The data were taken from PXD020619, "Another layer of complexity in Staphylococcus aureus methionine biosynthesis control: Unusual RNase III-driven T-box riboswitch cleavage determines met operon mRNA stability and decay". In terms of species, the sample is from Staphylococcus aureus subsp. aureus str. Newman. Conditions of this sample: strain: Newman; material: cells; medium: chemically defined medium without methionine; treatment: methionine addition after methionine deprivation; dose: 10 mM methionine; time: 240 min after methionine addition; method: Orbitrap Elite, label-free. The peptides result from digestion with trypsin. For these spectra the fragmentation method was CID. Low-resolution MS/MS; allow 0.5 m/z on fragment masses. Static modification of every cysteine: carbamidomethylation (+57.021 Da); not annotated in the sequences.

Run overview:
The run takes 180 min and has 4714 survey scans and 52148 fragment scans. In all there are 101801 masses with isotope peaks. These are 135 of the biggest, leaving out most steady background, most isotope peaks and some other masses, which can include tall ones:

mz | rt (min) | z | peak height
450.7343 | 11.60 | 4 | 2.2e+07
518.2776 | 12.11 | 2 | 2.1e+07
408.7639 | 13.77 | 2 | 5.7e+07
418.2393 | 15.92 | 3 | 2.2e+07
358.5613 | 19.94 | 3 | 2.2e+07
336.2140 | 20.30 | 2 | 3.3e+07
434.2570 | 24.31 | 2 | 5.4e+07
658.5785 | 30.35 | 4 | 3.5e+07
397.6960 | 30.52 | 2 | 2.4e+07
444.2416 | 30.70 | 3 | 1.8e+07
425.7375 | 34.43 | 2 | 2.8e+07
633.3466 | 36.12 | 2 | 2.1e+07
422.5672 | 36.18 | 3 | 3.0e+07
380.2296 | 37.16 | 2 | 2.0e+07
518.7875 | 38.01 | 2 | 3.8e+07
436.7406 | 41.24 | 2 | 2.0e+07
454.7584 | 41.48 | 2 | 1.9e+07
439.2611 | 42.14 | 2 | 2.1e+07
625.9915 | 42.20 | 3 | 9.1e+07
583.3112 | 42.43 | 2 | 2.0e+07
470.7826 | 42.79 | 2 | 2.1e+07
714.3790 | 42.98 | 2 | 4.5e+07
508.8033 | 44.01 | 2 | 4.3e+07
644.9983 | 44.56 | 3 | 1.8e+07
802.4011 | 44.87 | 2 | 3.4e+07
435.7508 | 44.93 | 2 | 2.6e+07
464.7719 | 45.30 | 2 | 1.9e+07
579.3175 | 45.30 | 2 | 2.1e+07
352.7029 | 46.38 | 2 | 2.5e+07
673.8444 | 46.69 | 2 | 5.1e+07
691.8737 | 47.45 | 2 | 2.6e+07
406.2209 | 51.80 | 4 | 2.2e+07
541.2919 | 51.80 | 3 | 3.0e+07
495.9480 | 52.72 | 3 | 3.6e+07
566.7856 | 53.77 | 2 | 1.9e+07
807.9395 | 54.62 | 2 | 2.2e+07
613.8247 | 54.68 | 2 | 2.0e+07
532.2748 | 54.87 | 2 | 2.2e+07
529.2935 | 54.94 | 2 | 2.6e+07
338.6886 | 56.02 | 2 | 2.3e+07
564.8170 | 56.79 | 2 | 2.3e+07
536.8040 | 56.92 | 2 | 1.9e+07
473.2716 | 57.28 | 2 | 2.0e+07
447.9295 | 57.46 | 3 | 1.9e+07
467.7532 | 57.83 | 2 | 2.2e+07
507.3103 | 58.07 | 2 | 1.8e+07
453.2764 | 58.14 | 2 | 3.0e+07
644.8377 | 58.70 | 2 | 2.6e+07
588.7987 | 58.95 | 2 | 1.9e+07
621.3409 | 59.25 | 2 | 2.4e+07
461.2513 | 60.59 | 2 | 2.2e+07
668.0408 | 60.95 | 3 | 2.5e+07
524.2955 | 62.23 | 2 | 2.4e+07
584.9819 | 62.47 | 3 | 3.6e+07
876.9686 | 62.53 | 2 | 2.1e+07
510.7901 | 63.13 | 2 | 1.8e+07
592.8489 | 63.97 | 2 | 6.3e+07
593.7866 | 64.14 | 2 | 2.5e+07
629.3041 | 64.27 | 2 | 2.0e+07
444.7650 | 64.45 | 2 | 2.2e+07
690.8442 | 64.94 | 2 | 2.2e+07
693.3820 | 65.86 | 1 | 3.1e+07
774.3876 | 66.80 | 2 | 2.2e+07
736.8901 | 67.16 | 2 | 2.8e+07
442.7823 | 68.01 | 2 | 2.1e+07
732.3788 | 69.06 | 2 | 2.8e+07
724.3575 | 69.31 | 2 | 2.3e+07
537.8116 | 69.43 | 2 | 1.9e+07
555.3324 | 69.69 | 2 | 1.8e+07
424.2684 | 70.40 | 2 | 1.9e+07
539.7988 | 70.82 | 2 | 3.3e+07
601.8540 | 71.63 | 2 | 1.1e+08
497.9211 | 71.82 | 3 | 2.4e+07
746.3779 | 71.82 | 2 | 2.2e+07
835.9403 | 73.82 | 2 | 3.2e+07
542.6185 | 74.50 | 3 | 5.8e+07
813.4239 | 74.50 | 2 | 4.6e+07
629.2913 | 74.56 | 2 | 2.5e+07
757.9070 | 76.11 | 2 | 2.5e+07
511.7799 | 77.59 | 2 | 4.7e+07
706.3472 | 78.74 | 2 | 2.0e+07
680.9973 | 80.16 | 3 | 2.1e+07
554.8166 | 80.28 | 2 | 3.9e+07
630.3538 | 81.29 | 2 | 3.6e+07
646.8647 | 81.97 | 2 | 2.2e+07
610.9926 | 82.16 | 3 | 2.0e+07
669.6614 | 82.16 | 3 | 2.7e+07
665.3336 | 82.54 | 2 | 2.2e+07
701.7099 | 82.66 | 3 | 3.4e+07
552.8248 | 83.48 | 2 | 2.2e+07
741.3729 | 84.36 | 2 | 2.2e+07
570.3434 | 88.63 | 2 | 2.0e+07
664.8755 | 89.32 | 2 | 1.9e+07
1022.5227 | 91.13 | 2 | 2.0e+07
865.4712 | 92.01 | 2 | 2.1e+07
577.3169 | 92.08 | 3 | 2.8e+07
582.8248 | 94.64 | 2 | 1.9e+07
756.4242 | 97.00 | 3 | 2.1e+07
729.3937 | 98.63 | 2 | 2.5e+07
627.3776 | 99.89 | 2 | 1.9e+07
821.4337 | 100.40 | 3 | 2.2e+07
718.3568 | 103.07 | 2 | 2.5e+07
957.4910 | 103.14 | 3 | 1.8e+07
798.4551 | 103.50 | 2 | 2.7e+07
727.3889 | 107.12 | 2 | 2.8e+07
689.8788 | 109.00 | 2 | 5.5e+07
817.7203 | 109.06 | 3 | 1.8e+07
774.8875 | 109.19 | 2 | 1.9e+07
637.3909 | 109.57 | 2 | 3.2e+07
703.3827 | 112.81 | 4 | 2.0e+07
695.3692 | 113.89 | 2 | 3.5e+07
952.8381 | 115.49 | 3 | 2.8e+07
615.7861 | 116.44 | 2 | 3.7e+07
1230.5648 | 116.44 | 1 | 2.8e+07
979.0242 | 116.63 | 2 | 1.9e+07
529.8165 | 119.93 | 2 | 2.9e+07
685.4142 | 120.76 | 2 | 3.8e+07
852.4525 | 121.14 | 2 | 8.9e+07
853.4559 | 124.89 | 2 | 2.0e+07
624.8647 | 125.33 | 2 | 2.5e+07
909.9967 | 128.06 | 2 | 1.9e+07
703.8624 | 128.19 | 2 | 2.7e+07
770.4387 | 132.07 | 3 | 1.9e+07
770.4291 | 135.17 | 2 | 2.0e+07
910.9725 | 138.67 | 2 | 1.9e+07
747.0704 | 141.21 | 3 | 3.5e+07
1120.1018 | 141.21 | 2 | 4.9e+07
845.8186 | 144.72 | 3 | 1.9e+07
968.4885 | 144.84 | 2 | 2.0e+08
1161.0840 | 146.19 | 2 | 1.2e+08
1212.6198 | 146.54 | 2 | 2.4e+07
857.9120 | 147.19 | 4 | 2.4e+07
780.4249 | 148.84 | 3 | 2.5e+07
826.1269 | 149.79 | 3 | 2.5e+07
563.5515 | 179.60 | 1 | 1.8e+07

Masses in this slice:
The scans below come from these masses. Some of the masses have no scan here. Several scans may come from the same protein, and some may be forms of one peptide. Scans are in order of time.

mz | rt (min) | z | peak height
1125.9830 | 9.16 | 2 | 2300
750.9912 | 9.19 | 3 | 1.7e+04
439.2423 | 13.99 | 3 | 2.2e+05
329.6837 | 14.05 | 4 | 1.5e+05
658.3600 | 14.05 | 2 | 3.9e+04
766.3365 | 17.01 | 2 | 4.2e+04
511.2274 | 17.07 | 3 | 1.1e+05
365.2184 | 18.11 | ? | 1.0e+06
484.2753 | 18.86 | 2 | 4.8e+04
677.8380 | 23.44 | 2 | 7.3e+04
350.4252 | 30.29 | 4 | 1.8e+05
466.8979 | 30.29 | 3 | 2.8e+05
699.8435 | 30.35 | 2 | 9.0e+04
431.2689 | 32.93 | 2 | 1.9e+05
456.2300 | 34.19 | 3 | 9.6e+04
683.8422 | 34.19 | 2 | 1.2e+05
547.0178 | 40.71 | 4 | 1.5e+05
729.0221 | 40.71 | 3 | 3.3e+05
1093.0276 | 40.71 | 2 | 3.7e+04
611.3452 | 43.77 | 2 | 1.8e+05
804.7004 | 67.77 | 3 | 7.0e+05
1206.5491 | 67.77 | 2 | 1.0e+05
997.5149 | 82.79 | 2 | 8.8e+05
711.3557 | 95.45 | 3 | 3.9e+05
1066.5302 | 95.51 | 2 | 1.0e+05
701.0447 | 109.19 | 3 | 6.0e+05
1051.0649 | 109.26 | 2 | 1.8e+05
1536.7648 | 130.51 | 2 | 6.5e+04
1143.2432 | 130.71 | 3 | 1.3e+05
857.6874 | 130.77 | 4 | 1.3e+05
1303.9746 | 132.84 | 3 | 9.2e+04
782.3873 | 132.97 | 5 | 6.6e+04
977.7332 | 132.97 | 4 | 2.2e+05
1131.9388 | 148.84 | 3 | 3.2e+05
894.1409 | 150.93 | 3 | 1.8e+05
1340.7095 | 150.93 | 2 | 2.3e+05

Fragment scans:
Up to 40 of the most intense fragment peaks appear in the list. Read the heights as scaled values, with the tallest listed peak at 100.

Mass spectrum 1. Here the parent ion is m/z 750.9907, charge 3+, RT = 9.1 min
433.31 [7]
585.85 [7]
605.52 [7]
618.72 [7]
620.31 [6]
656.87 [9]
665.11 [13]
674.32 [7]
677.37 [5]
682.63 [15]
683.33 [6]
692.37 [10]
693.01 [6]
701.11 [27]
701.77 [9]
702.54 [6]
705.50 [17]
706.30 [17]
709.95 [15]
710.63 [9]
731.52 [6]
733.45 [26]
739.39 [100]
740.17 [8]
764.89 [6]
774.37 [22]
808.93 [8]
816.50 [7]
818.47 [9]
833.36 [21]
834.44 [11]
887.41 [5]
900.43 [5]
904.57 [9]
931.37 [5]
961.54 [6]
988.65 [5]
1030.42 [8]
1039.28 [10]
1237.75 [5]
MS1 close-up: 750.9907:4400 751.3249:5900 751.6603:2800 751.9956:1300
Annotation: {"b15(2+)": 674.32, "b16-H2O(2+)": 701.11, "y6": 705.50, "b16(2+)": 709.95, "y7-NH3": 816.50, "y7": 833.36, "y7 iso1": 834.44, "y8": 904.57, "b20(2+)": 931.37, "b22(2+)": 1039.28}
Sequences that fit:
#1 STHGGSDTSANSSGTAQSNNNTR, probability 90%
Protein: Penicillin binding protein 2 (pbpB, A0A0H3KCS5)

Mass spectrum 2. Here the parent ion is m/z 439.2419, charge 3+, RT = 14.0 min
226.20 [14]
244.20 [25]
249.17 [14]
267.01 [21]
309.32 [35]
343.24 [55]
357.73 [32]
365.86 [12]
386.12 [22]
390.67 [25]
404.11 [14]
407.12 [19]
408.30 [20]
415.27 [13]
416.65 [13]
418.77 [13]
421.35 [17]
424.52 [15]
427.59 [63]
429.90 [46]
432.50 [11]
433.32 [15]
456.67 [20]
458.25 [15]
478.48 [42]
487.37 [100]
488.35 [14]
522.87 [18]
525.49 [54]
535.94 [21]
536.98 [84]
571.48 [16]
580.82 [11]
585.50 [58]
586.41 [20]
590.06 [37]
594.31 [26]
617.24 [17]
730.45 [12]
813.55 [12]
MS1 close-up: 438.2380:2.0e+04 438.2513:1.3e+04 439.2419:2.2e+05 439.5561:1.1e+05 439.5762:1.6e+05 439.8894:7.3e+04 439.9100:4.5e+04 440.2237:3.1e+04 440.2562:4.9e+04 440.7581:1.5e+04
Annotation: {"y2-H2O": 226.20, "y2": 244.20, "b2-H2O": 249.17, "b2": 267.01, "b5(2+)": 309.32, "y3": 343.24, "b6(2+)": 365.86, "b3-H2O": 386.12, "b3": 404.11, "y7(2+)": 407.12, "b7(2+)": 429.90, "prec-H2O(3+)": 433.32, "y8(2+)": 456.67, "y4": 458.25, "b8-H2O(2+)": 478.48, "b8(2+)": 487.37, "y9(2+)": 525.49, "b9(2+)": 536.98, "b10(2+)": 585.50, "y10(2+)": 590.06, "b5": 617.24, "b6": 730.45, "y7": 813.55}
Sequences that fit:
#1 HEHVNLKDVPK, probability 99%
Protein: Penicillin binding protein 2 (pbpB, A0A0H3KCS5)

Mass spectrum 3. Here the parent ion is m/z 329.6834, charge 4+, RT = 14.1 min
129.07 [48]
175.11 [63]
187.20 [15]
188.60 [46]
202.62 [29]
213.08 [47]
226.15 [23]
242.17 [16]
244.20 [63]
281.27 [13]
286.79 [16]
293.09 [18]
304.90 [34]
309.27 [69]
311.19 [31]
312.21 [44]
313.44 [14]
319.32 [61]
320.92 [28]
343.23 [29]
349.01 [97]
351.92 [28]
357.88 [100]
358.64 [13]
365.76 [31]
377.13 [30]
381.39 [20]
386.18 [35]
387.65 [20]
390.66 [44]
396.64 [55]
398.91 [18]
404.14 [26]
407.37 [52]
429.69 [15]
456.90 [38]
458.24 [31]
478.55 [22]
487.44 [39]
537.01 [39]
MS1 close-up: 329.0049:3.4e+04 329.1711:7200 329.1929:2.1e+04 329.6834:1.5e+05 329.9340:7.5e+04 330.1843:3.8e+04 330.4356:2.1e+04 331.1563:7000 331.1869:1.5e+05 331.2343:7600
Same neutral mass as scan 2, in a different charge state and at about the same time. Recurring here: that scan's b7(2+), b8(2+), b9(2+), y2, y3, y4, y7(2+) and y8(2+).
Annotation: {"y1-H2O": 129.07, "b3(2+)": 202.62, "y2-H2O": 226.15, "y2": 244.20, "b5(2+)": 309.27, "y3": 343.23, "b6(2+)": 365.76, "b3": 404.14, "y7(2+)": 407.37, "b7(2+)": 429.69, "y8(2+)": 456.90, "y4": 458.24, "b8(2+)": 487.44, "b9(2+)": 537.01}
Sequences that fit:
#1 HEHVNLKDVPK, probability 99%
Protein: Penicillin binding protein 2 (pbpB, A0A0H3KCS5)

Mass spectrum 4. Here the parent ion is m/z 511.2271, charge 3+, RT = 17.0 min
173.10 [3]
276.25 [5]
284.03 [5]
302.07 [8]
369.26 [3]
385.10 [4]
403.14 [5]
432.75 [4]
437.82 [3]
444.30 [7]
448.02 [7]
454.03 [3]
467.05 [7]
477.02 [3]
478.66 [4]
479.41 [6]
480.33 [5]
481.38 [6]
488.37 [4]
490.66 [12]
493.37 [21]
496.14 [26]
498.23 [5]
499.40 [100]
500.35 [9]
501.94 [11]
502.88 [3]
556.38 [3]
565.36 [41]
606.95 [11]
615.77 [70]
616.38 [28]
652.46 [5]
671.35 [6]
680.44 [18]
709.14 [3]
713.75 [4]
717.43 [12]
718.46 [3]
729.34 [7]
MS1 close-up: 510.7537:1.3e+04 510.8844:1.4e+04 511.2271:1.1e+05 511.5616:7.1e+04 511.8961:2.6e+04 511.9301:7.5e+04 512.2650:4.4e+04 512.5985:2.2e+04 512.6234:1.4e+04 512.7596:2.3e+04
Annotation: {"b2": 173.10, "b3": 302.07, "b4-H2O": 385.10, "b4": 403.14, "y7(2+)": 444.30, "b5-H2O": 498.23, "y9(2+)": 565.36, "y10-H2O(2+)": 606.95, "y10(2+)": 615.77, "y11(2+)": 680.44}
Sequences that fit:
#1 DGETIEYDHTSHK, probability 99%
Protein: Penicillin binding protein 2 (pbpB, A0A0H3KCS5)

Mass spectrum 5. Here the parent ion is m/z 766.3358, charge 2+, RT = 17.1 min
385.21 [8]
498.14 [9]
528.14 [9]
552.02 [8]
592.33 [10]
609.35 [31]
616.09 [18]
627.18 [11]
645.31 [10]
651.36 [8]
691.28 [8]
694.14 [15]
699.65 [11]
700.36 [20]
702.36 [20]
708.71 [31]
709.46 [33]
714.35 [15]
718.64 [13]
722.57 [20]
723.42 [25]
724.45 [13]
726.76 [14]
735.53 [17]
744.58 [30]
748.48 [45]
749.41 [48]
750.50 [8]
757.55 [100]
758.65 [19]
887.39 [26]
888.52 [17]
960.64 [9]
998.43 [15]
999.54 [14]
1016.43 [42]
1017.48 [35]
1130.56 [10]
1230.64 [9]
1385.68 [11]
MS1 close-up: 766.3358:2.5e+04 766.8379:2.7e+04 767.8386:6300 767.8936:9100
Annotation: {"b4-H2O": 385.21, "b5-H2O": 498.14, "y5-NH3": 592.33, "y5": 609.35, "b6-H2O": 627.18, "b6": 645.31, "y12(2+)": 708.71, "prec-H2O(2+)": 757.55, "y7": 887.39, "y7 iso1": 888.52, "y8-H2O": 998.43, "y8": 1016.43, "y10": 1230.64, "b12": 1385.68}
Sequences that fit:
#1 DGETIEYDHTSHK, probability 99%
Protein: Penicillin binding protein 2 (pbpB, A0A0H3KCS5)

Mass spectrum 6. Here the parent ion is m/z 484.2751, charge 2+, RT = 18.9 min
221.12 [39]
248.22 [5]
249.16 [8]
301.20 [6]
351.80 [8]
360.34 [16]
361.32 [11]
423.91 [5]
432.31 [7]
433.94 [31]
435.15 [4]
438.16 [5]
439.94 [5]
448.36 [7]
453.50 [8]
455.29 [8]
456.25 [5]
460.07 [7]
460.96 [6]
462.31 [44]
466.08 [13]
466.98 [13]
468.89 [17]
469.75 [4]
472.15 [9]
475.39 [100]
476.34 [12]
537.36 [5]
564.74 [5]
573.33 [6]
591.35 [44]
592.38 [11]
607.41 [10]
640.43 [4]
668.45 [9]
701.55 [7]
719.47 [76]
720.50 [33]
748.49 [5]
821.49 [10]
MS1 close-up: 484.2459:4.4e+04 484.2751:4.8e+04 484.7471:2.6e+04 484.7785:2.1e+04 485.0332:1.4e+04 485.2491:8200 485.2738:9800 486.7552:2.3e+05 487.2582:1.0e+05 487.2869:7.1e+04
Annotation: {"a2": 221.12, "y2": 248.22, "b2": 249.16, "y6(2+) or b3-NH3": 360.34, "y3": 361.32, "y7(2+)": 433.94, "prec-H2O(2+)": 475.39, "y5-H2O": 573.33, "y5": 591.35, "y5 iso1": 592.38, "b5": 607.41, "y6-H2O": 701.55, "y6": 719.47, "b7": 821.49}
Sequences that fit:
#1 TFKTELTK, probability 99%
Protein: Type II pantothenate kinase (coaW, Q99SC8)

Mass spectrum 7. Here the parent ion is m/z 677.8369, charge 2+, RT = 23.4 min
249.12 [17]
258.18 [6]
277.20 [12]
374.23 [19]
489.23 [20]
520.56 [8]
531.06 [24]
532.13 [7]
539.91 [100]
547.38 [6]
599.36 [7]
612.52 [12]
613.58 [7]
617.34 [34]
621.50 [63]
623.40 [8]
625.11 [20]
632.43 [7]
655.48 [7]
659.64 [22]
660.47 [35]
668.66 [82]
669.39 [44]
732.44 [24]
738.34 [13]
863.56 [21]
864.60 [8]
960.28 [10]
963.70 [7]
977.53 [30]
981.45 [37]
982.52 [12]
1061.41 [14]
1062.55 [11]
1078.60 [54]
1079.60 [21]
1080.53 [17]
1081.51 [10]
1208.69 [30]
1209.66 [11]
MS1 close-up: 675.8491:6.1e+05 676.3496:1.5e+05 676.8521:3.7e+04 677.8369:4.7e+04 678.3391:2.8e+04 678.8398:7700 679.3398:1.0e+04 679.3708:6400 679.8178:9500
Annotation: {"a2": 249.12, "y2-NH3": 258.18, "b2": 277.20, "y3": 374.23, "y4 or y8(2+)": 489.23, "y9(2+)": 539.91, "y5-H2O": 599.36, "y10-H2O(2+)": 612.52, "y5": 617.34, "y10(2+)": 621.50, "b5": 623.40, "prec-H2O(2+)": 668.66, "y6": 732.44, "b6": 738.34, "y7": 863.56, "y7 iso1": 864.60, "y8": 977.53, "b8": 981.45, "b8 iso1": 982.52, "y9": 1078.60, "y9 iso1": 1079.60, "b10": 1208.69, "b10 iso1": 1209.66}
Sequences that fit:
#1 IYTNMDKDVQK, probability 99%
Protein: Penicillin binding protein 2 (pbpB, A0A0H3KCS5)

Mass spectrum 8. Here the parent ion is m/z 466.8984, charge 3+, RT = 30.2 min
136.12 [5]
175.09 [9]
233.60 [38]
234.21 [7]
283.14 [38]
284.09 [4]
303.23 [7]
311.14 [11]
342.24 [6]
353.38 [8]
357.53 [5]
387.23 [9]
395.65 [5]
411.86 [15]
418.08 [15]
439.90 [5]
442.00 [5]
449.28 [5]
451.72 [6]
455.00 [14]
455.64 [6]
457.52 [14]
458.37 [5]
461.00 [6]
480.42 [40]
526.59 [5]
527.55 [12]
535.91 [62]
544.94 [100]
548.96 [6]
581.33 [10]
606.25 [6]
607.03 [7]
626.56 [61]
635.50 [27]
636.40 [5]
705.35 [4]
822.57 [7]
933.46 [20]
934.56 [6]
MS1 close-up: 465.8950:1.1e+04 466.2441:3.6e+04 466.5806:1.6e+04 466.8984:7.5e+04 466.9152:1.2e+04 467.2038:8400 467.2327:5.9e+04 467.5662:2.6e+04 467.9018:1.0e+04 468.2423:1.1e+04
Annotation: {"imm Y": 136.12, "y1": 175.09, "y3(2+)": 233.60, "a2": 283.14, "y2": 303.23, "b2": 311.14, "b6(2+)": 353.38, "y7(2+)": 411.86, "y10(3+)": 418.08, "y3-NH3": 449.28, "prec-H2O(3+)": 461.00, "y8(2+)": 480.42, "y9-H2O(2+)": 535.91, "y9(2+)": 544.94, "b9(2+)": 548.96, "y4": 581.33, "y10(2+)": 626.56, "b6": 705.35, "y7": 822.57, "b8": 933.46, "b8 iso1": 934.56}
Sequences that fit:
#1 FYEHGALDYKR, probability 99%
Protein: Penicillin binding protein 2 (pbpB, A0A0H3KCS5)

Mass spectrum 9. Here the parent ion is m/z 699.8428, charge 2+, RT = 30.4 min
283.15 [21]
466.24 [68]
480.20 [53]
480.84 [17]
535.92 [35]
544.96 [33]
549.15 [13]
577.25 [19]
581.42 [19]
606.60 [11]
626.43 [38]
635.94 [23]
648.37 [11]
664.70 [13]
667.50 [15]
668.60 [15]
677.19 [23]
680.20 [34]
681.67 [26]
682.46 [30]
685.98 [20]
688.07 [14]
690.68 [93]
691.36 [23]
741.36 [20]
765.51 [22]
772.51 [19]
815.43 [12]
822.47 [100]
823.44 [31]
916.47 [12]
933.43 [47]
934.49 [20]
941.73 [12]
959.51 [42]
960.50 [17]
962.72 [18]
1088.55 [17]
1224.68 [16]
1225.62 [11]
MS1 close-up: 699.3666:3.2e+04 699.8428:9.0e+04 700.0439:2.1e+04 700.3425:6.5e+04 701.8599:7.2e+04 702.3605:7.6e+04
The same neutral mass as scan 8, in a different charge state and at about the same time. Shared peaks include that scan's b8, y4, y7, y8(2+), y9(2+) and y10(2+).
Annotation: {"a2": 283.15, "y3": 466.24, "y8(2+)": 480.20, "y9-H2O(2+)": 535.92, "y9(2+)": 544.96, "b4": 577.25, "y4": 581.42, "y10(2+)": 626.43, "prec-H2O(2+)": 690.68, "y6": 765.51, "y7": 822.47, "y7 iso1": 823.44, "b8": 933.43, "b8 iso1": 934.49, "y8": 959.51, "y8 iso1": 960.50, "y9": 1088.55, "b10": 1224.68, "b10 iso1": 1225.62}
Sequences that fit:
#1 FYEHGALDYKR, probability 99%
Protein: Penicillin binding protein 2 (pbpB, A0A0H3KCS5)

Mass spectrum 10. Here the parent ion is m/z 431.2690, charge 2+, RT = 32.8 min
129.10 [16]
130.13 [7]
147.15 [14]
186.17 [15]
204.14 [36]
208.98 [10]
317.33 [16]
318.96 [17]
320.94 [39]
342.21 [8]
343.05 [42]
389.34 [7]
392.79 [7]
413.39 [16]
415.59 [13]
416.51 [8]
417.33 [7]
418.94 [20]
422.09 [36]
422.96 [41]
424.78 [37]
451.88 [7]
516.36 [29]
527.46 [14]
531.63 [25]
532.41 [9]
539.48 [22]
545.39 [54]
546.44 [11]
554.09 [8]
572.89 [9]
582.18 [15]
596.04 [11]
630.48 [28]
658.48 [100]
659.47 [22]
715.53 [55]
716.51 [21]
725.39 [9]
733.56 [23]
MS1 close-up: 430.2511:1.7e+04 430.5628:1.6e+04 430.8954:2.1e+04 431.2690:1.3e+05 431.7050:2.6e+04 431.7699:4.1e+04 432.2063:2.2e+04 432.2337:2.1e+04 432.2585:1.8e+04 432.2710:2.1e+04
Annotation: {"a1 or y1-H2O": 129.10, "y1": 147.15, "y2-H2O": 186.17, "y2": 204.14, "y3": 317.33, "a3": 389.34, "b3": 417.33, "prec-H2O(2+)": 422.09, "b5-H2O": 527.46, "b5": 545.39, "b5 iso1": 546.44, "a6": 630.48, "b6": 658.48, "b6 iso1": 659.47, "b7": 715.53, "b7 iso1": 716.51}
Sequences that fit:
#1 RLFGAIGK, probability 70%
Protein: Penicillin binding protein 2 (pbpB, A0A0H3KCS5), if the peptide is right

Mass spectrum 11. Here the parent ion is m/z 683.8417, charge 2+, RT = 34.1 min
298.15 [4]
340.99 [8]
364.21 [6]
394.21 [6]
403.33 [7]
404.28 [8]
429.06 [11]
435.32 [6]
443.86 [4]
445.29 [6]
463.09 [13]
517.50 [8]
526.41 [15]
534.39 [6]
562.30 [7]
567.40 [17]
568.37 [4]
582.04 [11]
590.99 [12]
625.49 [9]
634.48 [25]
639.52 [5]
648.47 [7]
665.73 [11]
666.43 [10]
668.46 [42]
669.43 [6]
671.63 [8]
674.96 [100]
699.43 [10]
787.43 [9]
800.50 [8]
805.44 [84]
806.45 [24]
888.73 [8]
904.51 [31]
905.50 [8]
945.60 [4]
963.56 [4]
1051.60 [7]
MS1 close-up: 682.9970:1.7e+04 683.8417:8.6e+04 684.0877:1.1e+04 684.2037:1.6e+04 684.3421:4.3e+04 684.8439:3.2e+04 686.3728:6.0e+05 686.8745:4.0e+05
Annotation: {"b3-H2O": 298.15, "y6(2+)": 403.33, "y3": 404.28, "a4": 435.32, "y7-H2O(2+)": 443.86, "b4-H2O": 445.29, "y8-H2O(2+)": 517.50, "y8(2+)": 526.41, "a5": 534.39, "b5": 562.30, "y4": 567.40, "y4 iso1": 568.37, "y9-H2O(2+)": 582.04, "y9(2+)": 590.99, "y10-H2O(2+)": 625.49, "y10(2+)": 634.48, "y5": 668.46, "y5 iso1": 669.43, "prec-H2O(2+)": 674.96, "b6": 699.43, "y6-H2O": 787.43, "b7": 800.50, "y6": 805.44, "y6 iso1": 806.45, "y7": 904.51, "y7 iso1": 905.50, "b8-H2O": 945.60, "b8": 963.56, "y8": 1051.60}
Sequences that fit:
#1 VSEFVHTYTQR, probability 99%
Protein: Uroporphyrinogen decarboxylase (hemE, A6QI15)

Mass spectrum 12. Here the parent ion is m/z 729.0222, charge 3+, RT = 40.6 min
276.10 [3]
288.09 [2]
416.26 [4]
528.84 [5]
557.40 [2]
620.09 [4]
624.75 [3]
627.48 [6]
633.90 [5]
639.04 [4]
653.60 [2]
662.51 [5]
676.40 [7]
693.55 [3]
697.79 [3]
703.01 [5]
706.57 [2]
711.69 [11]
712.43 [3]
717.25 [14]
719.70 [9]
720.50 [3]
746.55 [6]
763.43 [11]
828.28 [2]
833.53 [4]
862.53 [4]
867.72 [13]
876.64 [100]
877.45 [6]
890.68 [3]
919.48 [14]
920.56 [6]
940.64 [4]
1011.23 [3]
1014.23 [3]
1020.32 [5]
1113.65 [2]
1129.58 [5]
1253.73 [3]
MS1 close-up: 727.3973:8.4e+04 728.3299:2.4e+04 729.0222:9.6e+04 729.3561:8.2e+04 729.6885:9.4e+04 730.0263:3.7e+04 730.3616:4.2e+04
Annotation: {"b3-H2O": 288.09, "b4-H2O": 416.26, "y11(2+)": 528.84, "y12(2+)": 557.40, "b12(2+)": 633.90, "y13(2+)": 639.04, "b13(2+)": 662.51, "b14-H2O(2+)": 703.01, "b14(2+)": 711.69, "y8": 763.43, "b17(2+)": 833.53, "y9": 862.53, "y18-H2O(2+)": 867.72, "y18(2+)": 876.64, "b18(2+)": 890.68, "y10": 919.48, "y10 iso1": 920.56, "y19(2+)": 940.64, "y20(2+)": 1014.23, "y12": 1113.65, "b11": 1129.58}
Sequences that fit:
#1 GTFKPYGSAYGHGVSGVNMGAK, probability 98%
Protein: Penicillin binding protein 2 (pbpB, A0A0H3KCS5)

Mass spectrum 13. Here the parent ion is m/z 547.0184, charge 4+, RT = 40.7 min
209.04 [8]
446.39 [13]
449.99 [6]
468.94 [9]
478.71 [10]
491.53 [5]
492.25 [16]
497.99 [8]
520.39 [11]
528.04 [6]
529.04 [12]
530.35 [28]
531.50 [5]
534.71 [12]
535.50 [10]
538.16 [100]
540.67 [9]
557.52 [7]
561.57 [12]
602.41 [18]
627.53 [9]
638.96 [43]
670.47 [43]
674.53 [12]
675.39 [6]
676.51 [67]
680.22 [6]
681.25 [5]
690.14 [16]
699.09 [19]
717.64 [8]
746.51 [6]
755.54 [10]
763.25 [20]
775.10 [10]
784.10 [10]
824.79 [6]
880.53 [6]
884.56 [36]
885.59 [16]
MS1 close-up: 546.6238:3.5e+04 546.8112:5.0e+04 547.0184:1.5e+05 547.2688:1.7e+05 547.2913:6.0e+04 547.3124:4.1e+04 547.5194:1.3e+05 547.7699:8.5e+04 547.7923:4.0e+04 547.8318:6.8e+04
Same neutral mass as scan 12, in a different charge state and at about the same time. Shared peaks include that scan's y8, y11(2+), y12(2+) and y13(2+).
Annotation: {"y14(3+)": 449.99, "y5": 520.39, "y11(2+)": 529.04, "y12(2+)": 557.52, "y6-NH3": 602.41, "y19(3+)": 627.53, "y13(2+)": 638.96, "y14(2+)": 674.53, "y7": 676.51, "b15(2+)": 755.54, "y8": 763.25, "b16-H2O(2+)": 775.10, "b16(2+)": 784.10}
Sequences that fit:
#1 GTFKPYGSAYGHGVSGVNMGAK, probability 95%
Protein: Penicillin binding protein 2 (pbpB, A0A0H3KCS5)

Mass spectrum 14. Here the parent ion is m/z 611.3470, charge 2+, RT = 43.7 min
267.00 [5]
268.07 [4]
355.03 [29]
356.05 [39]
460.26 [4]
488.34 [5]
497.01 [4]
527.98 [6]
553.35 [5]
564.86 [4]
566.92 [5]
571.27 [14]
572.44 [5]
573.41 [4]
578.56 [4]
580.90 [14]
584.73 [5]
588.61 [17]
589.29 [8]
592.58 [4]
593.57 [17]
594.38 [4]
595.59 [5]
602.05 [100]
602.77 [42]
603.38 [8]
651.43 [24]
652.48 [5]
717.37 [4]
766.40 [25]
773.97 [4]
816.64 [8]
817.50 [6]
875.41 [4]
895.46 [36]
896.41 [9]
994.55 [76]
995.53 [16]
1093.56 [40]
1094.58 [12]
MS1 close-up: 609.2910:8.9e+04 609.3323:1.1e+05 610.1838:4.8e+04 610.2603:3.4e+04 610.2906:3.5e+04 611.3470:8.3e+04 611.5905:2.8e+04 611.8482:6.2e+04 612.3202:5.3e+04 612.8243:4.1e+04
Annotation: {"y4": 488.34, "b5-H2O": 553.35, "b5": 571.27, "b5 iso1": 572.44, "prec-H2O(2+)": 602.05, "y5": 651.43, "y5 iso1": 652.48, "b6-NH3": 717.37, "y6": 766.40, "y7": 895.46, "y7 iso1": 896.41, "y8": 994.55, "y8 iso1": 995.53, "y9": 1093.56, "y9 iso1": 1094.58}
Sequences that fit:
#1 KVVEDYTVLR, probability 99%
Protein: Type II pantothenate kinase (coaW, Q99SC8)

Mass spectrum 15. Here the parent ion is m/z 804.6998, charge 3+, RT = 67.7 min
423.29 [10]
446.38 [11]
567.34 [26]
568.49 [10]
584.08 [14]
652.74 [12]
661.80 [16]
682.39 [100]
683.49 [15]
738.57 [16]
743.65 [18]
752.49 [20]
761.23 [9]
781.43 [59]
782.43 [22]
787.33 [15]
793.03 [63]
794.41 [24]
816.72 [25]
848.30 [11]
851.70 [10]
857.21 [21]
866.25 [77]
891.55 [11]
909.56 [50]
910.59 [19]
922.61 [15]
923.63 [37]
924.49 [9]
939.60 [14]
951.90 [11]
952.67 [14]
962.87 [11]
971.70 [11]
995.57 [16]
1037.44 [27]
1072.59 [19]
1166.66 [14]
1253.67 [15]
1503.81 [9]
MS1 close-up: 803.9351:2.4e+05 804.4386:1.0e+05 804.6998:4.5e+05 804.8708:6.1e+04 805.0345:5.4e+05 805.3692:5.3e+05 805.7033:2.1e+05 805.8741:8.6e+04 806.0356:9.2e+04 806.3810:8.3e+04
Annotation: {"y3": 423.29, "y5": 567.34, "y5 iso1": 568.49, "b10(2+)": 584.08, "y6": 682.39, "y6 iso1": 683.49, "b13(2+)": 752.49, "y7": 781.43, "y7 iso1": 782.43, "b7": 794.41, "b14(2+)": 816.72, "b15(2+) or y15(2+)": 866.25, "y8-H2O": 891.55, "y8": 909.56, "y8 iso1": 910.59, "b8": 922.61, "b16(2+)": 923.63, "b17(2+)": 951.90, "b18(2+)": 995.57, "y9": 1072.59, "b10": 1166.66, "b11": 1253.67, "b13": 1503.81}
Sequences that fit:
#1 WATNHAIQDESSYQVDGSTFR, probability 99%
Protein: Penicillin binding protein 2 (pbpB, A0A0H3KCS5)

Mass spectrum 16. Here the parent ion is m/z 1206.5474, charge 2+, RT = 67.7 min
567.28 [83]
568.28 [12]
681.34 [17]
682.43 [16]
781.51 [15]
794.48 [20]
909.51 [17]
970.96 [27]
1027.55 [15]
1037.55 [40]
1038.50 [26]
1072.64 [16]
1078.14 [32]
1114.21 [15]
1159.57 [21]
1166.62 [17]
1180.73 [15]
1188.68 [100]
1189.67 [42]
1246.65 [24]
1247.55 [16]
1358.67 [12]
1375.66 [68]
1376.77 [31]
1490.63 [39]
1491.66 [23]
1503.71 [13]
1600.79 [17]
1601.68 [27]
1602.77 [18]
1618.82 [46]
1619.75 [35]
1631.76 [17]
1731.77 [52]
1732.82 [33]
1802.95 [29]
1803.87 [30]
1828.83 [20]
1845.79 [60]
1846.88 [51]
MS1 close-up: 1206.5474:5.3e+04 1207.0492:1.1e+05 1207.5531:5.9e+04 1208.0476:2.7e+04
Same neutral mass as scan 15, at another charge and at about the same time. Shared peaks include scan 15's b7, b10, b13, y5, y7, y8 and y9.
Annotation: {"y5": 567.28, "y5 iso1": 568.28, "b6": 681.34, "y7": 781.51, "b7": 794.48, "y8": 909.51, "y18(2+)": 1027.55, "b9": 1037.55, "b9 iso1": 1038.50, "y9": 1072.64, "y19(2+)": 1078.14, "y10": 1159.57, "b10": 1166.62, "y11": 1246.65, "y11 iso1": 1247.55, "y12-NH3": 1358.67, "y12": 1375.66, "y12 iso1": 1376.77, "y13": 1490.63, "y13 iso1": 1491.66, "b13": 1503.71, "y14-H2O": 1600.79, "y14-NH3": 1601.68, "y14-NH3 iso1": 1602.77, "y14": 1618.82, "y14 iso1": 1619.75, "b14": 1631.76, "y15": 1731.77, "y15 iso1": 1732.82, "y16": 1802.95, "y16 iso1": 1803.87, "b16-NH3": 1828.83, "b16": 1845.79, "b16 iso1": 1846.88}
Sequences that fit:
#1 WATNHAIQDESSYQVDGSTFR, probability 99%
Protein: Penicillin binding protein 2 (pbpB, A0A0H3KCS5)

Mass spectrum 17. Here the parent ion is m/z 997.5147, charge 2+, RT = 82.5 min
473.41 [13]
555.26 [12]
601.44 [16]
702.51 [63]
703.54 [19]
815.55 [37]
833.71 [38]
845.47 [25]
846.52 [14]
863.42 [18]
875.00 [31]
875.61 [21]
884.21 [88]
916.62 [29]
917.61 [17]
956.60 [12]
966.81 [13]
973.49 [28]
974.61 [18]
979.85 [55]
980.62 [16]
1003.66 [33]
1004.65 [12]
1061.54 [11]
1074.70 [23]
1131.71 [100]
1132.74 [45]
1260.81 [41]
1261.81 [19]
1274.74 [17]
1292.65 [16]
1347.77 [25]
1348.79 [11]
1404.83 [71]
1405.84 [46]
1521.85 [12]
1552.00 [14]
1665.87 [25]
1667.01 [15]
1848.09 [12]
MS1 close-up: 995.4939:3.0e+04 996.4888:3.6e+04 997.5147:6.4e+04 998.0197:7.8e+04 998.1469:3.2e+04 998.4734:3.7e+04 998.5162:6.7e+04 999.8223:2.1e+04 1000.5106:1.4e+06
Annotation: {"y4": 473.41, "y5": 601.44, "y6": 702.51, "y6 iso1": 703.54, "y7": 815.55, "y17(2+)": 833.71, "b9-H2O": 845.47, "b9": 863.42, "y18(2+)": 884.21, "y8": 916.62, "y8 iso1": 917.61, "b11-H2O": 973.49, "b11-H2O iso1": 974.61, "y9": 1003.66, "y9 iso1": 1004.65, "b12-NH3": 1061.54, "y10": 1074.70, "y11": 1131.71, "y11 iso1": 1132.74, "y12": 1260.81, "y12 iso1": 1261.81, "b14-H2O": 1274.74, "b14": 1292.65, "y13": 1347.77, "y13 iso1": 1348.79, "y14": 1404.83, "y14 iso1": 1405.84, "b16": 1521.85, "y15": 1552.00, "y17": 1665.87, "y17 iso1": 1667.01, "b19": 1848.09}
Sequences that fit:
#1 NLTGGFGSEGASTLTQQVVK, probability 99%
Protein: Penicillin binding protein 2 (pbpB, A0A0H3KCS5)

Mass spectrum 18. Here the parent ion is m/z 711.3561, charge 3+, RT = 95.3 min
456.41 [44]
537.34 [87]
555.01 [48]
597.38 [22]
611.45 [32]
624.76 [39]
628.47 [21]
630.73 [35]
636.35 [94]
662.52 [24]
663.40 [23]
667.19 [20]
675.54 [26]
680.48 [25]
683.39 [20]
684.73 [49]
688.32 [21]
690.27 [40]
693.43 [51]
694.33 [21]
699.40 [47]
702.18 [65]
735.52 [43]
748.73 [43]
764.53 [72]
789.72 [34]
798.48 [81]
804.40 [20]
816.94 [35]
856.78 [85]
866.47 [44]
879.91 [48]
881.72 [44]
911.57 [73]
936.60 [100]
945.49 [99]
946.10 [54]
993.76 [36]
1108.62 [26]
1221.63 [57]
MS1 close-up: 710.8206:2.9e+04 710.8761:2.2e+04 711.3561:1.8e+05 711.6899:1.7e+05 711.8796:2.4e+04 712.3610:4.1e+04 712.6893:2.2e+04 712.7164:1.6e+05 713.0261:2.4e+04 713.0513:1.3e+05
Annotation: {"y4": 537.34, "b9(2+)": 555.01, "b10(2+)": 611.45, "y15(3+)": 630.73, "y5": 636.35, "b11(2+)": 684.73, "y12(2+)": 735.52, "b12(2+)": 748.73, "y6": 764.53, "b13(2+)": 798.48, "y13(2+)": 816.94, "b14(2+)": 879.91, "y14(2+)": 881.72, "y7": 911.57, "b15(2+)": 936.60, "y15(2+)": 945.49, "b16(2+)": 993.76, "b9": 1108.62, "b10": 1221.63}
Sequences that fit:
#1 LEQEYSKDDIFQVYLNK, probability 99%
Protein: Penicillin binding protein 2 (pbpB, A0A0H3KCS5)

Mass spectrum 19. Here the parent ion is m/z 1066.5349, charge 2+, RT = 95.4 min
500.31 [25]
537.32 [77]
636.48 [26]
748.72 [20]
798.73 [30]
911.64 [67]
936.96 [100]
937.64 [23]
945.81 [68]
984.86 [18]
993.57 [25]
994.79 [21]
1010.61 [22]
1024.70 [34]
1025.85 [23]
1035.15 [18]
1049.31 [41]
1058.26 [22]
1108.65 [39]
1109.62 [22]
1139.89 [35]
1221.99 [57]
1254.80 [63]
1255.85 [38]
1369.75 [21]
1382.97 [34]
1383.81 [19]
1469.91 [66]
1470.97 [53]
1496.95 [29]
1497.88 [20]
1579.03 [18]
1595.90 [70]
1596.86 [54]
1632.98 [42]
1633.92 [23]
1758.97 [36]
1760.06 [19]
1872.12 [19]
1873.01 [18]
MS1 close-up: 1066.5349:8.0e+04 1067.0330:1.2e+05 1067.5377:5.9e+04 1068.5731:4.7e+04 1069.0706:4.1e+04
Same neutral mass as scan 18, in a different charge state and at about the same time. The peaks in common include that scan's b9, b13(2+), y4, y5, y7 and y15(2+).
Annotation: {"b4": 500.31, "y4": 537.32, "y5": 636.48, "b13(2+)": 798.73, "y7": 911.64, "y15(2+)": 945.81, "b8": 993.57, "y8": 1024.70, "y8 iso1": 1025.85, "b9": 1108.65, "b9 iso1": 1109.62, "y9": 1139.89, "y10": 1254.80, "y10 iso1": 1255.85, "y11": 1382.97, "y11 iso1": 1383.81, "y12": 1469.91, "y12 iso1": 1470.97, "b12": 1496.95, "b12 iso1": 1497.88, "b13": 1595.90, "b13 iso1": 1596.86, "y13": 1632.98, "y13 iso1": 1633.92, "b14": 1758.97, "b14 iso1": 1760.06, "b15": 1872.12}
Sequences that fit:
#1 LEQEYSKDDIFQVYLNK, probability 99%
Protein: Penicillin binding protein 2 (pbpB, A0A0H3KCS5)

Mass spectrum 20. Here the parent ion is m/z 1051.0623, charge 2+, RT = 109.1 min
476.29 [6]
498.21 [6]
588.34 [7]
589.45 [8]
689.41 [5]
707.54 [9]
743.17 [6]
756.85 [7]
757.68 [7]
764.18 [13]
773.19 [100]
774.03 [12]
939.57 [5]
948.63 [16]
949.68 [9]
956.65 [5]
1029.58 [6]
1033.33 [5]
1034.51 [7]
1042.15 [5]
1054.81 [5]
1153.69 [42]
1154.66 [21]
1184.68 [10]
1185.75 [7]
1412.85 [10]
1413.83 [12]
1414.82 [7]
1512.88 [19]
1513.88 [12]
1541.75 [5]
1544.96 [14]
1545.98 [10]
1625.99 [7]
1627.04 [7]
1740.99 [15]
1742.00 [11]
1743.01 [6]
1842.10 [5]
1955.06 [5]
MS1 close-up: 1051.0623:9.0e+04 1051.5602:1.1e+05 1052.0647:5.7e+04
Annotation: {"y4": 476.29, "y5": 589.45, "b12(2+)": 707.54, "y13-H2O(2+)": 764.18, "y13(2+)": 773.19, "b8": 939.57, "y8": 948.63, "y8 iso1": 949.68, "y9-H2O": 1029.58, "prec-H2O(2+)": 1042.15, "b10": 1153.69, "b10 iso1": 1154.66, "b12": 1413.83, "b12 iso1": 1414.82, "b13": 1512.88, "b13 iso1": 1513.88, "y13": 1544.96, "y13 iso1": 1545.98, "b14": 1625.99, "b14 iso1": 1627.04, "b15": 1740.99, "b15 iso1": 1742.00, "b16": 1842.10, "b17": 1955.06}
Sequences that fit:
#1 LSQIDPERDVPYVLDTIK, probability 99%
Protein: Uroporphyrinogen decarboxylase (hemE, A6QI15)

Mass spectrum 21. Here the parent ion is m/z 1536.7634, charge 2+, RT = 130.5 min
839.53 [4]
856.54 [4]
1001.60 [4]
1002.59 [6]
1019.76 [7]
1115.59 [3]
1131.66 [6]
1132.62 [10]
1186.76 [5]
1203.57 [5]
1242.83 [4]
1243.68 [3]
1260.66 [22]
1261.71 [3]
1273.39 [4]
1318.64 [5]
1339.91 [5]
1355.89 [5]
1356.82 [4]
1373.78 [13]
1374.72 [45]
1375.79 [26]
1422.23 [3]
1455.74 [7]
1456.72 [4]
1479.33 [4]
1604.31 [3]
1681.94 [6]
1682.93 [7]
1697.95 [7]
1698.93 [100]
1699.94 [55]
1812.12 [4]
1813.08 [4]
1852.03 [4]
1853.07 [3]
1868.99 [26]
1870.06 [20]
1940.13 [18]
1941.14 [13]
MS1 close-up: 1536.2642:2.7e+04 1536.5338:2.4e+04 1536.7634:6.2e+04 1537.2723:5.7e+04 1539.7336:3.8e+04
Annotation: {"b8-NH3": 839.53, "b8": 856.54, "b9-H2O": 1001.60, "b9-NH3": 1002.59, "b10-NH3": 1115.59, "b10": 1132.62, "b11-NH3": 1186.76, "b11": 1203.57, "b12": 1260.66, "b12 iso1": 1261.71, "y22(2+)": 1273.39, "b13-H2O": 1355.89, "b13": 1373.78, "y11": 1374.72, "y11 iso1": 1375.79, "y25(2+)": 1422.23, "y12-H2O": 1455.74, "y14-NH3": 1681.94, "y14-NH3 iso1": 1682.93, "b16": 1697.95, "y14": 1698.93, "y14 iso1": 1699.94, "y15": 1812.12, "y15 iso1": 1813.08, "y16-NH3": 1852.03, "y16-NH3 iso1": 1853.07, "y16": 1868.99, "y16 iso1": 1870.06, "y17": 1940.13, "y17 iso1": 1941.14}
Sequences that fit:
#1 DLNLAEEAYLAGLPQVPNNYNIYDHPK selected as M+1, probability 90%
Protein: Penicillin binding protein 2 (pbpB, A0A0H3KCS5)

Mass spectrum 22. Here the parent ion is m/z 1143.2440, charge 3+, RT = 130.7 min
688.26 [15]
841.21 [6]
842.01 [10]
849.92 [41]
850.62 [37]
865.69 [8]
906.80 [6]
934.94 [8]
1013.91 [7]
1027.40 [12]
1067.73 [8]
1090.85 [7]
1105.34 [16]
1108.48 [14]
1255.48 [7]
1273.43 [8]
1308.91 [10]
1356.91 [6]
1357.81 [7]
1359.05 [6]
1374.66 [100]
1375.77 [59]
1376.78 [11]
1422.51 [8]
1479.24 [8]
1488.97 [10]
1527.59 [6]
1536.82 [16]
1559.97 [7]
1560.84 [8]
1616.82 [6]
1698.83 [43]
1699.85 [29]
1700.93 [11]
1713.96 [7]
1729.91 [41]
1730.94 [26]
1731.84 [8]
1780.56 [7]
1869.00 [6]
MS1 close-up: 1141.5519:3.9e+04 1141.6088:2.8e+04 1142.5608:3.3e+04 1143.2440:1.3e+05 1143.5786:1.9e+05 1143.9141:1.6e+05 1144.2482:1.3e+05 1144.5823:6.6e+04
Annotation: {"b12(2+) or y11(2+)": 688.26, "y14(2+)": 849.92, "b16(2+)": 865.69, "y15(2+)": 906.80, "y16(2+)": 934.94, "y18(2+) or b19(2+)": 1027.40, "y29(3+)": 1105.34, "y19(2+)": 1108.48, "y22(2+)": 1273.43, "y23(2+)": 1308.91, "y11": 1374.66, "y25(2+)": 1422.51, "y26(2+)": 1479.24, "b13": 1488.97, "b14": 1559.97, "b14 iso1": 1560.84, "b15": 1616.82, "y14": 1698.83, "y14 iso1": 1699.85, "b16": 1729.91, "b16 iso1": 1730.94, "y16": 1869.00}
Sequences that fit:
#1 DLKDLNLAEEAYLAGLPQVPNNYNIYDHPK, probability 90%
Protein: Penicillin binding protein 2 (pbpB, A0A0H3KCS5)

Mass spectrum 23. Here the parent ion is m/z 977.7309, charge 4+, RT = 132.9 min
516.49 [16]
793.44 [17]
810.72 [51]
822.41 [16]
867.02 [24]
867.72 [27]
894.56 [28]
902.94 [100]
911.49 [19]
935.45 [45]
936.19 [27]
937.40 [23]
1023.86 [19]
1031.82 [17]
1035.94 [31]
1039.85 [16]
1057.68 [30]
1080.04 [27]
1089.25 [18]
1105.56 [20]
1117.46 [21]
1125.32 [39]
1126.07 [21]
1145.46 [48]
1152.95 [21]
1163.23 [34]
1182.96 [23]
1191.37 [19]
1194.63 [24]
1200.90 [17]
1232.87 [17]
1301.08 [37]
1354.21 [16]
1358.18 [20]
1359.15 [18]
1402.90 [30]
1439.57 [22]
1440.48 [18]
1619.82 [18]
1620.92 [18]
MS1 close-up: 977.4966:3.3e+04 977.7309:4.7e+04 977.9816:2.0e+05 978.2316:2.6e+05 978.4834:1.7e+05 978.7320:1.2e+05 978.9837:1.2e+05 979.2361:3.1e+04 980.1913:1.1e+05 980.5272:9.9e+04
Annotation: {"y9(2+)": 516.49, "y7": 793.44, "y14(2+)": 810.72, "b7-H2O or y21(3+)": 822.41, "y15(2+)": 867.02, "y8": 894.56, "y23(3+)": 902.94, "y16(2+) or y24(3+)": 935.45, "y26(3+)": 1023.86, "y9": 1031.82, "y18(2+)": 1035.94, "y27(3+)": 1057.68, "b9": 1105.56, "y19(2+)": 1117.46, "b29(3+)": 1125.32, "b19(2+)": 1145.46, "y20(2+)": 1152.95, "y10": 1194.63, "y21(2+)": 1232.87, "b22(2+)": 1301.08, "b24(2+)": 1439.57, "y14": 1619.82, "y14 iso1": 1620.92}
Sequences that fit:
#1 YSLFDITHQPELCAYVTHLPVDNYHTDAAILYK, probability 99%
Protein: Uroporphyrinogen decarboxylase (hemE, A6QI15)

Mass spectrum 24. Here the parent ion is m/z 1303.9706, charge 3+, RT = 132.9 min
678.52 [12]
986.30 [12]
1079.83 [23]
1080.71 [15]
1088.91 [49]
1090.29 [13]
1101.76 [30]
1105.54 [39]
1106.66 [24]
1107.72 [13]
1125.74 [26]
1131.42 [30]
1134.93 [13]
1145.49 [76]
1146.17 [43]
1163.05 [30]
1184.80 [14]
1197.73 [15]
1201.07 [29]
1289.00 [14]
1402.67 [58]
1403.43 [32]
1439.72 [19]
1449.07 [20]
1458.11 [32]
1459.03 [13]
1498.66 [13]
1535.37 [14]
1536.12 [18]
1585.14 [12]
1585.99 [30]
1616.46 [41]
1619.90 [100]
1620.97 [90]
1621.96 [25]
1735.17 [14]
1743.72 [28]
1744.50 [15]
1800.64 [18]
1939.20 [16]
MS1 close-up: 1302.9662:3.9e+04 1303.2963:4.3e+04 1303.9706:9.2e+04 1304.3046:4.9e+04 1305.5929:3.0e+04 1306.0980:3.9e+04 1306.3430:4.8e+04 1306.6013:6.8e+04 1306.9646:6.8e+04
Annotation: {"y6": 678.52, "y17(2+)": 986.30, "b18(2+)": 1088.91, "b28(3+)": 1101.76, "b9": 1105.54, "b9 iso1": 1106.66, "b19(2+)": 1145.49, "b30(3+)": 1163.05, "b20-H2O(2+)": 1184.80, "y24(2+)": 1402.67, "b24(2+)": 1439.72, "y26(2+)": 1535.37, "y27(2+)": 1585.99, "b27(2+)": 1616.46, "b30-H2O(2+) or b30-NH3(2+)": 1735.17, "b30(2+)": 1743.72, "b31(2+)": 1800.64}
Sequences that fit:
#1 YSLFDITHQPELCAYVTHLPVDN(deam)YHTDAAILYK selected as M+1, probability 50%
#2 YSLFDITHQ(deam)PELCAYVTHLPVDNYHTDAAILYK selected as M+1, probability 40%
Protein: Uroporphyrinogen decarboxylase (hemE, A6QI15)

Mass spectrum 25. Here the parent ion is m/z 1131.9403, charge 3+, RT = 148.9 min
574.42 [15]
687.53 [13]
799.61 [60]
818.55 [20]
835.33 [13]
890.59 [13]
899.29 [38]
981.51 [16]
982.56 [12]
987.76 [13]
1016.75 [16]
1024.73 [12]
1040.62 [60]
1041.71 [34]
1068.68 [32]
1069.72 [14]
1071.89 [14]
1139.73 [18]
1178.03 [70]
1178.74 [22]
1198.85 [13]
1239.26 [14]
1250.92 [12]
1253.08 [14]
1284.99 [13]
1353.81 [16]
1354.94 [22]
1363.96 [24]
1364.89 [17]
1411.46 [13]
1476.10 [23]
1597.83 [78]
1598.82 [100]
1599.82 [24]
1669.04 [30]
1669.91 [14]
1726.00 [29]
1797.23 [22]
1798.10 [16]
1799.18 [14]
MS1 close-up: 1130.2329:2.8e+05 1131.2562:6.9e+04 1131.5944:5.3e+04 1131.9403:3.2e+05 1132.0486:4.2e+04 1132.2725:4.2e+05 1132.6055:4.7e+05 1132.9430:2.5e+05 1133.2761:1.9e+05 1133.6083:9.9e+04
Annotation: {"y6": 574.42, "y7": 687.53, "y15(2+) or a7": 799.61, "y8": 818.55, "y16(2+) or b15(2+)": 835.33, "b17(2+)": 899.29, "y9": 981.51, "y9 iso1": 982.56, "y19(2+)": 987.76, "b9": 1040.62, "b9 iso1": 1041.71, "y10": 1068.68, "y10 iso1": 1069.72, "b20(2+)": 1071.89, "y11": 1139.73, "y23(2+)": 1178.03, "b11": 1250.92, "y13": 1353.81, "b12": 1363.96, "b12 iso1": 1364.89, "y15": 1597.83, "y16 or b15": 1669.04, "y17 or b16": 1726.00, "b17": 1797.23, "b17 iso1": 1798.10}
Sequences that fit:
#1 LLTEEKLNVPLIGFTGAPFTLASYMIEGGPSK, probability 90%
Protein: Uroporphyrinogen decarboxylase (hemE, A6QI15)

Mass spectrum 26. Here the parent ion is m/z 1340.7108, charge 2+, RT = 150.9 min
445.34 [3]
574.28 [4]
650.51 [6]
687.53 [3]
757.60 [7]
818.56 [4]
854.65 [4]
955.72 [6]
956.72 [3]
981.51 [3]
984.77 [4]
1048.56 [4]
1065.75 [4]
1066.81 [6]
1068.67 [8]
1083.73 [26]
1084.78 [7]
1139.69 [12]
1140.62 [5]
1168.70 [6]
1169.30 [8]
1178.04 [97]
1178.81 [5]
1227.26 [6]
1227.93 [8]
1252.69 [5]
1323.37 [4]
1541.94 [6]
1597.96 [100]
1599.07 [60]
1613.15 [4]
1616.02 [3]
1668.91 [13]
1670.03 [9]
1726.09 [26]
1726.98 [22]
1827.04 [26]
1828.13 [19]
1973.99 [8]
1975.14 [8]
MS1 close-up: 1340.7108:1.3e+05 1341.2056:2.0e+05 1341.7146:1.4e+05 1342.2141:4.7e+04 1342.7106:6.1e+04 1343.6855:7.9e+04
Compared with scan 25, this peptide measures about 713.39 Da lighter. Recurring here: scan 25's y6, y7, y8, y9, y10, y11, y15 and y23(2+). Moved by the same mass: that scan's b12 to 650.51 (b6 here), b17 to 1083.73 (b11 here).
Annotation: {"y5": 445.34, "y6": 574.28, "b6": 650.51, "y7": 687.53, "y8": 818.56, "b8": 854.65, "b9": 955.72, "b9 iso1": 956.72, "y9": 981.51, "a10": 984.77, "b11-H2O": 1065.75, "b11-NH3": 1066.81, "y10": 1068.67, "b11": 1083.73, "b11 iso1": 1084.78, "y11": 1139.69, "y11 iso1": 1140.62, "y23-H2O(2+)": 1168.70, "y23(2+)": 1178.04, "y24(2+)": 1227.26, "y12": 1252.69, "b15": 1541.94, "y15": 1597.96, "y15 iso1": 1599.07, "b16": 1613.15, "y16": 1668.91, "y16 iso1": 1670.03, "y17": 1726.09, "y17 iso1": 1726.98, "y18": 1827.04, "y18 iso1": 1828.13, "y19": 1973.99, "y19 iso1": 1975.14}
Sequences that fit:
#1 LNVPLIGFTGAPFTLASYMIEGGPSK, probability 99%
Protein: Uroporphyrinogen decarboxylase (hemE, A6QI15)

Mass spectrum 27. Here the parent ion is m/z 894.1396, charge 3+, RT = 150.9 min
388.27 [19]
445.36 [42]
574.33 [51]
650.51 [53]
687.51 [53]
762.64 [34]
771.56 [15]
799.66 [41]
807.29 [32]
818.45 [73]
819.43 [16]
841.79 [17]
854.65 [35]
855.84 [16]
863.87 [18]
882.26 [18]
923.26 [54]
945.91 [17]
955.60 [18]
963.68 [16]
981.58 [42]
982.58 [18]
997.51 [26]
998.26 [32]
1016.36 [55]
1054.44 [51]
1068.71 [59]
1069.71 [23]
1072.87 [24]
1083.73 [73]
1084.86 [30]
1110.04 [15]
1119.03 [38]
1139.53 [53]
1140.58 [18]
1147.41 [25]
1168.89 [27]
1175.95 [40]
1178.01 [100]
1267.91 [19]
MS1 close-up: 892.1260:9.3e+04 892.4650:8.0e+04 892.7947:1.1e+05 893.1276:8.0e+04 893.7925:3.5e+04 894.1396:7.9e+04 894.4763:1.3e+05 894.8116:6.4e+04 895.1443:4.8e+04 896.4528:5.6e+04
Same neutral mass as scan 26, in a different charge state and at about the same time. The peaks in common include that scan's y5, y6, y7, y8, y9, y10, y11 and y23(2+).
Annotation: {"y4": 388.27, "y5": 445.36, "y6": 574.33, "b6": 650.51, "y7": 687.51, "b15-H2O(2+)": 762.64, "b15(2+)": 771.56, "y15(2+)": 799.66, "b16(2+)": 807.29, "y8": 818.45, "y8 iso1": 819.43, "b17-H2O(2+)": 841.79, "b8": 854.65, "b8 iso1": 855.84, "y17(2+)": 863.87, "b18-H2O(2+)": 923.26, "b9": 955.60, "y9": 981.58, "y9 iso1": 982.58, "b19(2+)": 997.51, "y20(2+)": 1016.36, "b20(2+)": 1054.44, "y10": 1068.71, "y10 iso1": 1069.71, "y21(2+)": 1072.87, "b11": 1083.73, "b11 iso1": 1084.86, "b21(2+)": 1119.03, "y11": 1139.53, "y11 iso1": 1140.58, "b22(2+)": 1147.41, "y23-H2O(2+)": 1168.89, "b23(2+)": 1175.95, "y23(2+)": 1178.01, "b25(2+)": 1267.91}
Sequences that fit:
#1 LNVPLIGFTGAPFTLASYMIEGGPSK, probability 99%
Protein: Uroporphyrinogen decarboxylase (hemE, A6QI15)

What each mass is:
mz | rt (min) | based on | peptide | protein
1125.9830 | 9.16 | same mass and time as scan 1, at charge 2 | STHGGSDTSANSSGTAQSNNNTR | pbpB
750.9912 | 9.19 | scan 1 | STHGGSDTSANSSGTAQSNNNTR | pbpB
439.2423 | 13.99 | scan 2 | HEHVNLKDVPK | pbpB
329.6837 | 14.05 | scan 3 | HEHVNLKDVPK | pbpB
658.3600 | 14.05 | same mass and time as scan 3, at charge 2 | HEHVNLKDVPK | pbpB
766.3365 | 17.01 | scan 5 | DGETIEYDHTSHK | pbpB
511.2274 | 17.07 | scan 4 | DGETIEYDHTSHK | pbpB
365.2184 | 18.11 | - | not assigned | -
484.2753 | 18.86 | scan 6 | TFKTELTK | coaW
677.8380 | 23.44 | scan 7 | IYTNMDKDVQK | pbpB
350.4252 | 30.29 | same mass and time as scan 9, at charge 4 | FYEHGALDYKR | pbpB
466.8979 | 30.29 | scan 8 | FYEHGALDYKR | pbpB
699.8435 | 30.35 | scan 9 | FYEHGALDYKR | pbpB
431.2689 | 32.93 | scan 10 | RLFGAIGK (uncertain) | pbpB, if the peptide is right
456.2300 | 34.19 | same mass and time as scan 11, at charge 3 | VSEFVHTYTQR | hemE
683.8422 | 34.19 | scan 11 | VSEFVHTYTQR | hemE
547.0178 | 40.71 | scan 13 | GTFKPYGSAYGHGVSGVNMGAK | pbpB
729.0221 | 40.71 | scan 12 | GTFKPYGSAYGHGVSGVNMGAK | pbpB
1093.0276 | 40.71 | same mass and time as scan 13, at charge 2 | GTFKPYGSAYGHGVSGVNMGAK | pbpB
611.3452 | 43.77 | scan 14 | KVVEDYTVLR | coaW
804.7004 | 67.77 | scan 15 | WATNHAIQDESSYQVDGSTFR | pbpB
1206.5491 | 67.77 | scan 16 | WATNHAIQDESSYQVDGSTFR | pbpB
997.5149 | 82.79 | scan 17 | NLTGGFGSEGASTLTQQVVK | pbpB
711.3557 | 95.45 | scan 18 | LEQEYSKDDIFQVYLNK | pbpB
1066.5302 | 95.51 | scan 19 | LEQEYSKDDIFQVYLNK | pbpB
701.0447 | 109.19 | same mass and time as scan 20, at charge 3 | LSQIDPERDVPYVLDTIK | hemE
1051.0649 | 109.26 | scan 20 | LSQIDPERDVPYVLDTIK | hemE
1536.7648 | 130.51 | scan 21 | DLNLAEEAYLAGLPQVPNNYNIYDHPK selected as M+1 | pbpB
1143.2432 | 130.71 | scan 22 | DLKDLNLAEEAYLAGLPQVPNNYNIYDHPK | pbpB
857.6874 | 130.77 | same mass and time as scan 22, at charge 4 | DLKDLNLAEEAYLAGLPQVPNNYNIYDHPK | pbpB
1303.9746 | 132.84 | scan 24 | YSLFDITHQPELCAYVTHLPVDN(deam)YHTDAAILYK selected as M+1 (uncertain) | hemE
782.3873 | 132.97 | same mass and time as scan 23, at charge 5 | YSLFDITHQPELCAYVTHLPVDNYHTDAAILYK | hemE
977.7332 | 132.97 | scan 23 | YSLFDITHQPELCAYVTHLPVDNYHTDAAILYK | hemE
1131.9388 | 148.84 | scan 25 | LLTEEKLNVPLIGFTGAPFTLASYMIEGGPSK | hemE
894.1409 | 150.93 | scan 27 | LNVPLIGFTGAPFTLASYMIEGGPSK | hemE
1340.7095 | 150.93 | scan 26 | LNVPLIGFTGAPFTLASYMIEGGPSK | hemE

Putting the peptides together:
- Scans 1, 2, 3, 4, 5, 7, 8, 9, 12, 13, 15, 16, 17, 18, 19, 21 and 22: 11 peptides of Penicillin binding protein 2 (pbpB, A0A0H3KCS5). These scans cover residues 94-104, 118-128, 136-155, 178-194, 215-244, 331-341, 415-435, 534-546, 562-583 and 690-712 of its 727 residues. Scan 10 may belong here too.
- Scans 6 and 14: 2 peptides of Type II pantothenate kinase (coaW, Q99SC8). These scans cover residues 23-30 and 235-244 of its 267 residues.
- Scans 11, 20, 23, 24, 25, 26 and 27: 5 peptides of Uroporphyrinogen decarboxylase (hemE, A6QI15). These scans cover residues 43-75, 111-160 and 335-345 of its 345 residues.